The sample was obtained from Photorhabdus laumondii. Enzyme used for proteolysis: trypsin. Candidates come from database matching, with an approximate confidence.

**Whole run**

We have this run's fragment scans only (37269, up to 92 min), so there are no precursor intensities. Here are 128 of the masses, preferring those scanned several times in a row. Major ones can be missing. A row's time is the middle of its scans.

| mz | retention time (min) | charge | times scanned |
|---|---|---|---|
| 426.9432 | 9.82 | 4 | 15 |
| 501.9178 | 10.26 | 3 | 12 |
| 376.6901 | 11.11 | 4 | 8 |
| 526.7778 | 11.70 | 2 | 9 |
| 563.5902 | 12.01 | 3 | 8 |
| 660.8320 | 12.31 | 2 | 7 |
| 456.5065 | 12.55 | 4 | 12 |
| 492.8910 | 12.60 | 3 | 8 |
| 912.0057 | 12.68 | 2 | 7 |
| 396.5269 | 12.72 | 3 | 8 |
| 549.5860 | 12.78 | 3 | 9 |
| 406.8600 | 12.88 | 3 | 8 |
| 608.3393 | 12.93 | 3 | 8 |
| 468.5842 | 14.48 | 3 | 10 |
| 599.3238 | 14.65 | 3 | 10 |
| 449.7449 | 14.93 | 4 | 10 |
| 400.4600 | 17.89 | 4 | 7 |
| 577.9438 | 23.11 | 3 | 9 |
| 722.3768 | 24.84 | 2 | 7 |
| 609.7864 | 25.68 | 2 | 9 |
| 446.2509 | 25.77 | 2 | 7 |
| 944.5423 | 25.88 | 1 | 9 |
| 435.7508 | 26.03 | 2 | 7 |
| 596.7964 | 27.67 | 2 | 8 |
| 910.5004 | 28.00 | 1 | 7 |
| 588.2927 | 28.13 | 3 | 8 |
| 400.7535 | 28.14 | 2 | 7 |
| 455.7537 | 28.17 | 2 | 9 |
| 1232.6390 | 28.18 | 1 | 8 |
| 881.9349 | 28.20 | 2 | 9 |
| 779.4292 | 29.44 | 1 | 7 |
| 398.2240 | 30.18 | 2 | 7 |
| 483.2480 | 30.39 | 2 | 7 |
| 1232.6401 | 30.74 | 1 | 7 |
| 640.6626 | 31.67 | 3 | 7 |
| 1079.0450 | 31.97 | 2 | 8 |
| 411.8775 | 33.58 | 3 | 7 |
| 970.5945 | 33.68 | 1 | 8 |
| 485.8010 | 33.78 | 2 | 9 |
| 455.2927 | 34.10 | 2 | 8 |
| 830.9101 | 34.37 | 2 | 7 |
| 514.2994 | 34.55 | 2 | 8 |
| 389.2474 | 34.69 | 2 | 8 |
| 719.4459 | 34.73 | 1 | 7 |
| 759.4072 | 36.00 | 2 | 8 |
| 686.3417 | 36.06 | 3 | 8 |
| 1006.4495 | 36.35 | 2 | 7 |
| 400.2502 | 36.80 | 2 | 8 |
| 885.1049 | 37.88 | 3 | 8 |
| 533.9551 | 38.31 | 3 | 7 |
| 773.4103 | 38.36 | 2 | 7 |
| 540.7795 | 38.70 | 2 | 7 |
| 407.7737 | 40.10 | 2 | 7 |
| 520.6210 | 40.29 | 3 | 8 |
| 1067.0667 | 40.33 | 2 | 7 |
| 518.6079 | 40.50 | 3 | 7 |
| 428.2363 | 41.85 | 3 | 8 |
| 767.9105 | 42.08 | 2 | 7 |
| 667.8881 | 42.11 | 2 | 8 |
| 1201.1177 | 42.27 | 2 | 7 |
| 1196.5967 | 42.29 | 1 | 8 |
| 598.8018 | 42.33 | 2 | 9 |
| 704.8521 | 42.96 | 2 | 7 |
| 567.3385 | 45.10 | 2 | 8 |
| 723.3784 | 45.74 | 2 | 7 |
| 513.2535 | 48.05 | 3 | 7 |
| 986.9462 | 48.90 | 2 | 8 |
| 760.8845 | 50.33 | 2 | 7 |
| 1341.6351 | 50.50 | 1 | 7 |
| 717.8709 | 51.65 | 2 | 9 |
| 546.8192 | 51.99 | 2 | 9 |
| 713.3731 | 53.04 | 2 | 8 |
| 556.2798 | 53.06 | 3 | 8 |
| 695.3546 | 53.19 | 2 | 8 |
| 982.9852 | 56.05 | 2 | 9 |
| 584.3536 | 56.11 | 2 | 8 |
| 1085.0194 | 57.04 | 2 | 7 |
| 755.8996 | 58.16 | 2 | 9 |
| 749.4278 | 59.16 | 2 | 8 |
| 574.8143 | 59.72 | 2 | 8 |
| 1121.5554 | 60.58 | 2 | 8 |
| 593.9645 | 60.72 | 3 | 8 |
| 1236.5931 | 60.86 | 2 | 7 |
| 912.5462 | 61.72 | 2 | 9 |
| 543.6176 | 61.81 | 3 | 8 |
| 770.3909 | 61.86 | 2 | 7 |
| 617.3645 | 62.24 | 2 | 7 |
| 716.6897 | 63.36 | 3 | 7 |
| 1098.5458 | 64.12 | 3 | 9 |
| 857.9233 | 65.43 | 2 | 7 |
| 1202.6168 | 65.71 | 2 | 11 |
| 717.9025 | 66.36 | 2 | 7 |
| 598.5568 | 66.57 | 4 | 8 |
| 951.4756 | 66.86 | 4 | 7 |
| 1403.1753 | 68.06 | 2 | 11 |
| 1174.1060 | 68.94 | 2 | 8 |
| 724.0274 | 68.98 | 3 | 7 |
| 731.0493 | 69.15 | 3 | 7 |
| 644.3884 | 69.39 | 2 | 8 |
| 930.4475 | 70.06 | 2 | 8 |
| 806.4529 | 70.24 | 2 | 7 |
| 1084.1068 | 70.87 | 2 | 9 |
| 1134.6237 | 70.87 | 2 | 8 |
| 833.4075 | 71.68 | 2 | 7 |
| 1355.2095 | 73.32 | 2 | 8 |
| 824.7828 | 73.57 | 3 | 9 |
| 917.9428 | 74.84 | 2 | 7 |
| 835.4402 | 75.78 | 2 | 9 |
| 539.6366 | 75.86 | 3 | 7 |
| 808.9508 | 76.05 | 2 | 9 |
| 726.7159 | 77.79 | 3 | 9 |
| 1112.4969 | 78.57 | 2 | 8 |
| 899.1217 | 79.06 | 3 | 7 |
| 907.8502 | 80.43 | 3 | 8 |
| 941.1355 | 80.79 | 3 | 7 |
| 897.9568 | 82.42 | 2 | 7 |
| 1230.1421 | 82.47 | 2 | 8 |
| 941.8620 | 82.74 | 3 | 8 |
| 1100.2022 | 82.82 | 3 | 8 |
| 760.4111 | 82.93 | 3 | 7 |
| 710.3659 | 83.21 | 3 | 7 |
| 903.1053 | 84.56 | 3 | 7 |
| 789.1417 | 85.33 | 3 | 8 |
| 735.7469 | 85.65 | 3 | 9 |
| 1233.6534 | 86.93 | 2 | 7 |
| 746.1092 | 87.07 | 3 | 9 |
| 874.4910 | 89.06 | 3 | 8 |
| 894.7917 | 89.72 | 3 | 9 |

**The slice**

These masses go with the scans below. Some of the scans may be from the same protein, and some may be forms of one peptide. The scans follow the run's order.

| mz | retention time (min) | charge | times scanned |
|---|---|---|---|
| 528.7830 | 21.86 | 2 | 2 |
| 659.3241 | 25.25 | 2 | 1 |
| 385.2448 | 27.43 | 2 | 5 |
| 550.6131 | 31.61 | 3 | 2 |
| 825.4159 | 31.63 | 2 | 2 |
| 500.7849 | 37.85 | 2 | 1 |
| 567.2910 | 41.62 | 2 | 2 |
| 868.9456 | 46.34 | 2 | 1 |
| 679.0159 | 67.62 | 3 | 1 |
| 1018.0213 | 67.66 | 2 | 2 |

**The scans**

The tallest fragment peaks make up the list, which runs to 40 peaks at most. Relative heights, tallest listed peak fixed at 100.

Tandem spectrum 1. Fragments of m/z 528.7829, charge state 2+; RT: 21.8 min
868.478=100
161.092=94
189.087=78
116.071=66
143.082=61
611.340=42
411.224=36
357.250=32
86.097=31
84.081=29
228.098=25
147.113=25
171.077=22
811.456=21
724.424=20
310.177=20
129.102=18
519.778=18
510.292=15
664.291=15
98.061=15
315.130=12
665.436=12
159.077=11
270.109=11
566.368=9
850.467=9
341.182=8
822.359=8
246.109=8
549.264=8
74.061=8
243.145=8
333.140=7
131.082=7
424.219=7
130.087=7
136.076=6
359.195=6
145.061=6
Putative IDs:
- STGSITVTYK, probability 99%
Annotation: y1 = 147.11; y2 = 310.18; y3 = 411.22; y4 = 510.29; y5 = 611.34; y6 = 724.42; y7 = 811.46; y8 = 868.48; b2 = 189.09; b3 = 246.11; b4 = 333.14; y1-18 = 129.10; y1-17 = 130.09; y8-18 = 850.47; b2-18 = 171.08; b3-18 = 228.10; b4-18 = 315.13; a2 = 161.09; precursor-18^2+ = 519.78; int(TG-28) = 131.08; int(GS) = 145.06; int(TG) = 159.08; int(TGSI) = 359.20; imm. T = 74.06; imm. K-17 = 84.08; imm. L/I = 86.10; imm. Y = 136.08

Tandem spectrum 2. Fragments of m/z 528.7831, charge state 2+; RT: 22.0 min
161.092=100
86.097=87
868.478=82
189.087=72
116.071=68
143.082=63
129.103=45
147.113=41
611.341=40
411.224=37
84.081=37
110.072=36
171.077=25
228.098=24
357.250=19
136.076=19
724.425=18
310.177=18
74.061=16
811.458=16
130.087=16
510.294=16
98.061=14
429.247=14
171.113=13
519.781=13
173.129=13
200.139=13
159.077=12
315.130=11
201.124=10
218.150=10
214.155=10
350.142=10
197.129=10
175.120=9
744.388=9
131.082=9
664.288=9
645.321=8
Same precursor as scan 1 and at about the same time. Recurring here: that scan's y1, y2, y3, y4, y5, y6, y7 and y8.
Putative IDs:
- STGSITVTYK, probability 99%
Annotation: y1 = 147.11; y2 = 310.18; y3 = 411.22; y4 = 510.29; y5 = 611.34; y6 = 724.43; y7 = 811.46; y8 = 868.48; b2 = 189.09; y1-18 = 129.10; y1-17 = 130.09; b2-18 = 171.08; b3-18 = 228.10; b4-18 = 315.13; a2 = 161.09; precursor-18^2+ = 519.78; int(TG-28) = 131.08; int(TG) = 159.08; int(SI-28) = 173.13; int(SI) = 201.12; imm. T = 74.06; imm. K-17 = 84.08; imm. L/I = 86.10; imm. Y = 136.08

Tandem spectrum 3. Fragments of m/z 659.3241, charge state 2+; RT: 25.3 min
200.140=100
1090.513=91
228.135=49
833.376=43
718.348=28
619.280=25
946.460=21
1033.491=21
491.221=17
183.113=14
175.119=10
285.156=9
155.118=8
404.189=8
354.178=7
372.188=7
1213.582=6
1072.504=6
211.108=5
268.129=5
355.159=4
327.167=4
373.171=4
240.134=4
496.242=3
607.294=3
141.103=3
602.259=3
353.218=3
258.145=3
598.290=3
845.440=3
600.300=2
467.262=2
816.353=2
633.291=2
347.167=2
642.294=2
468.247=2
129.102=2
Putative IDs:
- NLGSLDVQSGGDR, probability 99%
Annotation: y1 = 175.12; y3 = 347.17; y4 = 404.19; y5 = 491.22; y6 = 619.28; y7 = 718.35; y8 = 833.38; y9 = 946.46; y10 = 1033.49; y11 = 1090.51; b2 = 228.14; b3 = 285.16; b4 = 372.19; b6 = 600.30; y6-17 = 602.26; y8-17 = 816.35; y11-18 = 1072.50; b2-17 = 211.11; b3-17 = 268.13; b4-18 = 354.18; b4-17 = 355.16; b5-18 = 467.26; b5-17 = 468.25; a2 = 200.14; int(LGS-18) = 240.13; int(LGS) = 258.15; int(GSLD) = 373.17

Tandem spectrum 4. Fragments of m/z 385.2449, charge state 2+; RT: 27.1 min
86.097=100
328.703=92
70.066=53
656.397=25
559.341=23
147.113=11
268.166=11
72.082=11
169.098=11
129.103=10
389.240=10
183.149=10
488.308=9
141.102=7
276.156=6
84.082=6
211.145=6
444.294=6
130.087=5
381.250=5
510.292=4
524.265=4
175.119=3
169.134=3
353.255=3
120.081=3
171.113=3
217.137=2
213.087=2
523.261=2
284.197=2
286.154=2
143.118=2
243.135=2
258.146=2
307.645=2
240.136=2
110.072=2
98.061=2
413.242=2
Putative IDs:
- LPAVLEK, probability 99%
Annotation: y1 = 147.11; y2 = 276.16; y3 = 389.24; y4 = 488.31; y5 = 559.34; y6 = 656.40; y6^2+ = 328.70; b2 = 211.15; b4 = 381.25; y1-18 = 129.10; y1-17 = 130.09; y2-18 = 258.15; a2 = 183.15; a4 = 353.26; int(PA-28) = 141.10; int(AV-28) = 143.12; int(PA) = 169.10; int(AV) = 171.11; int(LE) = 243.14; int(PAV) = 268.17; int(AVL) = 284.20; int(AVLE) = 413.24; int(PAVLE) = 510.29; imm. P = 70.07; imm. V = 72.08; imm. K-17 = 84.08; imm. L/I = 86.10

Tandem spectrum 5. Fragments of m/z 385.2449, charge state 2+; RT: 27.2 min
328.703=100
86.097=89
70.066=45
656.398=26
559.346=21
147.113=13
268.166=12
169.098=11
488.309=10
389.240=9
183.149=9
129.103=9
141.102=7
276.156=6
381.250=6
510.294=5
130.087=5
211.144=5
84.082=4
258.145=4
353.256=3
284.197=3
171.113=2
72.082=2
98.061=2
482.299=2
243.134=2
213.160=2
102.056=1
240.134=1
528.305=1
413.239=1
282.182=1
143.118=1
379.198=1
Same precursor as scan 4 and at about the same time. The peaks in common include scan 4's b4, y1, y2, y3, y4, y5, y6 and y6^2+.
Putative IDs:
- LPAVLEK, probability 99%
Annotation: y1 = 147.11; y2 = 276.16; y3 = 389.24; y4 = 488.31; y5 = 559.35; y6 = 656.40; y6^2+ = 328.70; b2 = 211.14; b3 = 282.18; b4 = 381.25; y1-18 = 129.10; y1-17 = 130.09; y2-18 = 258.15; a2 = 183.15; a4 = 353.26; int(PA-28) = 141.10; int(AV-28) = 143.12; int(PA) = 169.10; int(AV) = 171.11; int(VL) = 213.16; int(LE) = 243.13; int(PAV) = 268.17; int(AVL) = 284.20; int(AVLE) = 413.24; int(PAVLE) = 510.29; imm. P = 70.07; imm. V = 72.08; imm. K-17 = 84.08; imm. L/I = 86.10; imm. E = 102.06

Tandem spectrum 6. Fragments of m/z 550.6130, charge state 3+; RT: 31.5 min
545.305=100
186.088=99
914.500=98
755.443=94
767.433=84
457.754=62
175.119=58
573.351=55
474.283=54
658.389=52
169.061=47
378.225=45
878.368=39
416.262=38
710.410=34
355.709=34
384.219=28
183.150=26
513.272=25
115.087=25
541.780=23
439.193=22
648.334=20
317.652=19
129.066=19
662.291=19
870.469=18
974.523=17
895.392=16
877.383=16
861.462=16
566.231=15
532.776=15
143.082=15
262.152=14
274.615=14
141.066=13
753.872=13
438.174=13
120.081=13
Putative IDs:
- QGDHQITDPLEIQR, probability 99%
Annotation: y1 = 175.12; y3 = 416.26; y4 = 545.31; y5 = 658.39; y6 = 755.44; y6^2+ = 378.23; y7 = 870.47; b2 = 186.09; b4 = 438.17; b5 = 566.23; b8 = 895.39; b2-17 = 169.06; b5-18^2+ = 274.62; b6-17 = 662.29; b8-18 = 877.38; b8-17 = 878.37; b8-18^2+ = 439.19
Apparently also in the isolation window: GQFGHVWLR (2+), giving y3 = 474.28; y4 = 573.35; y5 = 710.41; y6 = 767.43; y7 = 914.50

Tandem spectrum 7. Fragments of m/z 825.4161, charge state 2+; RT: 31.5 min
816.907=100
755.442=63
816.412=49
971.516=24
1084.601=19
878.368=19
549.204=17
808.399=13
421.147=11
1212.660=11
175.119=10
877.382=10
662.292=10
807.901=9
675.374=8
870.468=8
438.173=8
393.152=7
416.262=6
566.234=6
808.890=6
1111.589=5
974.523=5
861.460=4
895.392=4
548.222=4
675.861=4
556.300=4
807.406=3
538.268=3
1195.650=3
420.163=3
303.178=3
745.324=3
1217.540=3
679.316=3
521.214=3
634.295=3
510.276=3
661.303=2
Same neutral mass as scan 6, at another charge and at about the same time. Shared peaks include scan 6's b4, b5, b8, y1, y3, y6 and y7.
Putative IDs:
- QGDHQITDPLEIQR, probability 99%
Annotation: y1 = 175.12; y2 = 303.18; y3 = 416.26; y6 = 755.44; y7 = 870.47; y8 = 971.52; y9 = 1084.60; y10 = 1212.66; b4 = 438.17; b5 = 566.23; b6 = 679.32; b8 = 895.39; b4-18 = 420.16; b4-17 = 421.15; b5-18 = 548.22; b5-17 = 549.20; b6-18 = 661.30; b6-17 = 662.29; b8-18 = 877.38; b8-17 = 878.37; b11-17 = 1217.54; precursor-18^2+ = 816.41; precursor-17^2+ = 816.91

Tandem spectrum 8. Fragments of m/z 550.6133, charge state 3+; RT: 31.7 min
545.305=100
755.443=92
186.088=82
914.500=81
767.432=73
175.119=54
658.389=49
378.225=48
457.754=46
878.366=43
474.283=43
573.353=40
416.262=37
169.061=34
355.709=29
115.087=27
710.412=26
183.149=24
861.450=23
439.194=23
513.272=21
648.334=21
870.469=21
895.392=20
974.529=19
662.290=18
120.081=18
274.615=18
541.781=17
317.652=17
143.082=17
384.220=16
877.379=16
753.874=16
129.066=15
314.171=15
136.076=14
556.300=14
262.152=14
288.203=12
The same neutral mass as scan 7, at another charge and at about the same time. Shared peaks include that scan's b8, y1, y3, y6 and y7.
Putative IDs:
- QGDHQITDPLEIQR, probability 99%
Annotation: y1 = 175.12; y3 = 416.26; y4 = 545.31; y5 = 658.39; y6 = 755.44; y6^2+ = 378.23; y7 = 870.47; b2 = 186.09; b8 = 895.39; b2-17 = 169.06; b5-18^2+ = 274.62; b6-17 = 662.29; b8-18 = 877.38; b8-17 = 878.37; b8-18^2+ = 439.19
Apparently also in the isolation window: GQFGHVWLR (2+), giving y2 = 288.20; y3 = 474.28; y4 = 573.35; y5 = 710.41; y6 = 767.43; y7 = 914.50

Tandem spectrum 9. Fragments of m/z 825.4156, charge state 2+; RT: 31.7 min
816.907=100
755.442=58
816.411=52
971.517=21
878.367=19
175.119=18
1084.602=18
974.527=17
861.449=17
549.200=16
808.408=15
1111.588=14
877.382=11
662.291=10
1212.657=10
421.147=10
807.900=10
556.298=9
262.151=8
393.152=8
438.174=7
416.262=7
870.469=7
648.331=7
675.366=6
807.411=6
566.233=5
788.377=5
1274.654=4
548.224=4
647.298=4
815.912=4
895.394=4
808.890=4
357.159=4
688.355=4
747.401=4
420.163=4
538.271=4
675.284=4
Same neutral mass as scan 6, in a different charge state and at about the same time. Shared peaks include that scan's b4, b5, b8, y1, y3, y6 and y7.
Putative IDs:
- QGDHQITDPLEIQR, probability 99%
Annotation: y1 = 175.12; y3 = 416.26; y6 = 755.44; y7 = 870.47; y8 = 971.52; y9 = 1084.60; y10 = 1212.66; y11^2+ = 675.37; b4 = 438.17; b5 = 566.23; b8 = 895.39; b4-18 = 420.16; b4-17 = 421.15; b5-18 = 548.22; b6-17 = 662.29; b8-18 = 877.38; b8-17 = 878.37; precursor-18^2+ = 816.41; precursor-17^2+ = 816.91
Apparently also in the isolation window: AAMTYHLNVVSAESR (2+), giving y2 = 262.15; y6 = 648.33; b6 = 675.28; y7 = 747.40; b7 = 788.38; y8 = 861.45; y9 = 974.53; y10 = 1111.59; y11 = 1274.65

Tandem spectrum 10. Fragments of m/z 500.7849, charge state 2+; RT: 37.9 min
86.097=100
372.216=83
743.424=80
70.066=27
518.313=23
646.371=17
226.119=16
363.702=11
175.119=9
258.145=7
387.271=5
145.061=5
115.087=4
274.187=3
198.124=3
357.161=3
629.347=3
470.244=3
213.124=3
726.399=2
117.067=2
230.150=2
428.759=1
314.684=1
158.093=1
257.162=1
Putative IDs:
- SGLPQMIVR, probability 99%
Annotation: y1 = 175.12; y2 = 274.19; y3 = 387.27; y4 = 518.31; y5 = 646.37; y6 = 743.42; y6^2+ = 372.22; y7^2+ = 428.76; b2 = 145.06; b3 = 258.15; y1-17 = 158.09; y2-17 = 257.16; y5-17 = 629.35; y6-17 = 726.40; y6-17^2+ = 363.70; a2 = 117.07; a3 = 230.15; int(PQ-28) = 198.12; int(PQ) = 226.12; int(PQM) = 357.16; int(LPQM) = 470.24; imm. P = 70.07; imm. L/I = 86.10

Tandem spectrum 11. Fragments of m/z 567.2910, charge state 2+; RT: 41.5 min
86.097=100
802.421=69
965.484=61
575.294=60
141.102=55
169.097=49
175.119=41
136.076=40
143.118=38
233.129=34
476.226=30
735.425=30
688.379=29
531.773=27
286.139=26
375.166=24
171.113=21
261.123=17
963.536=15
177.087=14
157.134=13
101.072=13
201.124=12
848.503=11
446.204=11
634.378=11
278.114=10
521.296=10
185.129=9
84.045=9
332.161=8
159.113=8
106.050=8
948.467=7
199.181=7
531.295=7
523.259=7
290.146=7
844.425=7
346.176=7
Putative IDs:
- APYNIVWDR, probability 99%
Annotation: y1 = 175.12; y2 = 290.15; y3 = 476.23; y4 = 575.29; y5 = 688.38; y6 = 802.42; y7 = 965.48; y8^2+ = 531.77; b2 = 169.10; b3 = 332.16; b4 = 446.20; y7-17 = 948.47; y8-17^2+ = 523.26; a2 = 141.10; int(PY-28) = 233.13; int(PY) = 261.12; int(YN) = 278.11; int(PYN) = 375.17; imm. L/I = 86.10; imm. Y = 136.08

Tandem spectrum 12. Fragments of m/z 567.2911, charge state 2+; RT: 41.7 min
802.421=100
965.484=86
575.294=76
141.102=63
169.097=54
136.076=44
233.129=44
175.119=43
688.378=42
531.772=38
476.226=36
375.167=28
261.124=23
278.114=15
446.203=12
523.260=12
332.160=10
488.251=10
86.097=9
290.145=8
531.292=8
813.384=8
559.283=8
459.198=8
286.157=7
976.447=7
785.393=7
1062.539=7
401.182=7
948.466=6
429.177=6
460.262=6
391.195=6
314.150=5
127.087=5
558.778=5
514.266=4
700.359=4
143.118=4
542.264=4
The same precursor as scan 11 and at about the same time. The peaks in common include scan 11's y1, y2, y3, y4, y5, y6, y7 and y8^2+.
Putative IDs:
- APYNIVWDR, probability 99%
Annotation: y1 = 175.12; y2 = 290.15; y3 = 476.23; y4 = 575.29; y5 = 688.38; y6 = 802.42; y7 = 965.48; y8 = 1062.54; y8^2+ = 531.77; b2 = 169.10; b3 = 332.16; b4 = 446.20; b5 = 559.28; y3-17 = 459.20; y6-17 = 785.39; y7-17 = 948.47; y8-17^2+ = 523.26; b3-18 = 314.15; b4-17 = 429.18; b5-17 = 542.26; a2 = 141.10; a5 = 531.29; precursor-17^2+ = 558.78; int(PY-28) = 233.13; int(PY) = 261.12; int(YN) = 278.11; int(VW) = 286.16; int(PYN) = 375.17; int(YNI) = 391.20; int(VWD) = 401.18; int(PYNI) = 488.25; int(IVWD) = 514.27; imm. L/I = 86.10; imm. Y = 136.08

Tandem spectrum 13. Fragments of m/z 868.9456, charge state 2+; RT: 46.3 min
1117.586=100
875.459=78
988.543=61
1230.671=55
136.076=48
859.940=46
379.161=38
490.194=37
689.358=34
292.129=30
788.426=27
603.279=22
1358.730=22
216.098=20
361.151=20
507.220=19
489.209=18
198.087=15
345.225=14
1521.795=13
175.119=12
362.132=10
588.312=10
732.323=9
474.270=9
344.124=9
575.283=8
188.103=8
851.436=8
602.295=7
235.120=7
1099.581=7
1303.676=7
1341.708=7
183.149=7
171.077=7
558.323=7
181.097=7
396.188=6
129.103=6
Putative IDs:
- QSYQIELSVTNEGLR, probability 99%
Annotation: y1 = 175.12; y3 = 345.23; y4 = 474.27; y5 = 588.31; y6 = 689.36; y7 = 788.43; y8 = 875.46; y9 = 988.54; y10 = 1117.59; y11 = 1230.67; y12 = 1358.73; y13 = 1521.80; b2 = 216.10; b3 = 379.16; b4 = 507.22; y10-18 = 1099.58; y12-17 = 1341.71; b2-18 = 198.09; b3-18 = 361.15; b3-17 = 362.13; b4-18 = 489.21; b4-17 = 490.19; b5-18 = 602.30; b5-17 = 603.28; b6-17 = 732.32; a2 = 188.10; precursor-18^2+ = 859.94; int(YQ) = 292.13; imm. Y = 136.08

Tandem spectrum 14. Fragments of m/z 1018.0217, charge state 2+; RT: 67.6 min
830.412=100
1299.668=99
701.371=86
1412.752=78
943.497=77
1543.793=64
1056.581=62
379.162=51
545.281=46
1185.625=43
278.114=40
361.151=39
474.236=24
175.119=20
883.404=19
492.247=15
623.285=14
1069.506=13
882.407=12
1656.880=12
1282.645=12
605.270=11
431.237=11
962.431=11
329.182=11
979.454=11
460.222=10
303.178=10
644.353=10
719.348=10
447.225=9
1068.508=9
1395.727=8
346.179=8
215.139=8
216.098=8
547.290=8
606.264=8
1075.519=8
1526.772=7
Putative IDs:
- YNTLMLNELIEGVNQQR, probability 99%
Annotation: y1 = 175.12; y2 = 303.18; y3 = 431.24; y4 = 545.28; y5 = 644.35; y6 = 701.37; y7 = 830.41; y8 = 943.50; y9 = 1056.58; y10 = 1185.63; y11 = 1299.67; y12 = 1412.75; y13 = 1543.79; y14 = 1656.88; b2 = 278.11; b3 = 379.16; b4 = 492.25; b5 = 623.29; b8 = 979.45; y11-17 = 1282.65; y12-17 = 1395.73; y13-17 = 1526.77; b3-18 = 361.15; b4-18 = 474.24; b5-17 = 606.26; b6-17 = 719.35; b8-17 = 962.43; b9-17 = 1075.52; int(TL) = 215.14; int(NT) = 216.10; int(NTL) = 329.18; int(TLM) = 346.18; int(NTLM) = 460.22

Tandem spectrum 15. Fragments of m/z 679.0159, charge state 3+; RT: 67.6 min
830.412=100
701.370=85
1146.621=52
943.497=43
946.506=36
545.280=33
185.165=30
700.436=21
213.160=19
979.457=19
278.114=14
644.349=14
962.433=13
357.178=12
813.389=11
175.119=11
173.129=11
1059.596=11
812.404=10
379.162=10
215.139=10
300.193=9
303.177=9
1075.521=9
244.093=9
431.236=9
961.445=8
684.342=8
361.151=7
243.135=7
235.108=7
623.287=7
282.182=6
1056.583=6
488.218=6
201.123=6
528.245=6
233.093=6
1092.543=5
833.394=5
The same neutral mass as scan 14, in a different charge state and at about the same time. Recurring here: scan 14's y2, y3, y4, y5, y6, y7, y8 and y9.
Putative IDs:
- YNTLMLNELIEGVNQQR, probability 99%
Annotation: y1 = 175.12; y2 = 303.18; y3 = 431.24; y4 = 545.28; y5 = 644.35; y6 = 701.37; y7 = 830.41; y8 = 943.50; y9 = 1056.58; b2 = 278.11; b3 = 379.16; b5 = 623.29; b8 = 979.46; b9 = 1092.54; y6-17 = 684.34; y7-18 = 812.40; y7-17 = 813.39; b3-18 = 361.15; b7-17 = 833.39; b8-18 = 961.45; b8-17 = 962.43; b9-17 = 1075.52; int(TL) = 215.14; int(EL) = 243.14; int(NE) = 244.09; int(LNE) = 357.18; int(MLNE) = 488.22
Apparently also in the isolation window: VLSLDMGALLAGAK (2+), giving b2 = 213.16; b3 = 300.19; y8 = 700.44; y10 = 946.51; y11 = 1059.60; y12 = 1146.62

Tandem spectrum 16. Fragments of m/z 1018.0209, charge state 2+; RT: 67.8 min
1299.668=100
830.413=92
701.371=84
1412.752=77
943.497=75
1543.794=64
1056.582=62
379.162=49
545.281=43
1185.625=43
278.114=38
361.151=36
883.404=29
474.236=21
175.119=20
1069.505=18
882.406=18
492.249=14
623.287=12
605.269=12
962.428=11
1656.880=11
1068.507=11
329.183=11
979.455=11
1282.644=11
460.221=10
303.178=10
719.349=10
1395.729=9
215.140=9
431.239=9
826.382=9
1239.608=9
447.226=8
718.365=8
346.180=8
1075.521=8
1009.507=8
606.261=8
Same neutral mass as scan 15, at another charge and at about the same time. Recurring here: that scan's y1, y2, y3, y4, y6, y7, y8 and y9.
Putative IDs:
- YNTLMLNELIEGVNQQR, probability 99%
Annotation: y1 = 175.12; y2 = 303.18; y3 = 431.24; y4 = 545.28; y6 = 701.37; y7 = 830.41; y8 = 943.50; y9 = 1056.58; y10 = 1185.63; y11 = 1299.67; y12 = 1412.75; y13 = 1543.79; y14 = 1656.88; b2 = 278.11; b3 = 379.16; b4 = 492.25; b5 = 623.29; b8 = 979.46; y11-17 = 1282.64; y12-17 = 1395.73; b3-18 = 361.15; b4-18 = 474.24; b5-17 = 606.26; b6-18 = 718.37; b6-17 = 719.35; b8-17 = 962.43; b9-17 = 1075.52; precursor-17^2+ = 1009.51; int(TL) = 215.14; int(NTL) = 329.18; int(TLM) = 346.18; int(NTLM) = 460.22

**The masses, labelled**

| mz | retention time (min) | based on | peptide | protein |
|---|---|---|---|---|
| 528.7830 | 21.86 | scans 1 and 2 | STGSITVTYK | bamC |
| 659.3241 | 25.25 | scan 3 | NLGSLDVQSGGDR | bamC |
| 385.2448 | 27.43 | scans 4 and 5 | LPAVLEK | bamC |
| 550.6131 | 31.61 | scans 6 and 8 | QGDHQITDPLEIQR | bamC |
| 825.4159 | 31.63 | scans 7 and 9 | QGDHQITDPLEIQR | bamC |
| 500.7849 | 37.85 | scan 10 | SGLPQMIVR | bamC |
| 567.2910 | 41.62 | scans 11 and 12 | APYNIVWDR | bamC |
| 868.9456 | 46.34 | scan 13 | QSYQIELSVTNEGLR | bamC |
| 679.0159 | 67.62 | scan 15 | YNTLMLNELIEGVNQQR | bamC |
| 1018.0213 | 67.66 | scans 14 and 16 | YNTLMLNELIEGVNQQR | bamC |

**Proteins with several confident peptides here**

- Scans 1, 2, 3, 4, 5, 6, 7, 8, 9, 10, 11, 12, 13, 14, 15 and 16: 8 peptides of Outer membrane protein assembly factor BamC (bamC, A0A6L9JHH5). These scans cover residues 169-214, 225-262 and 273-282 of its 349 residues.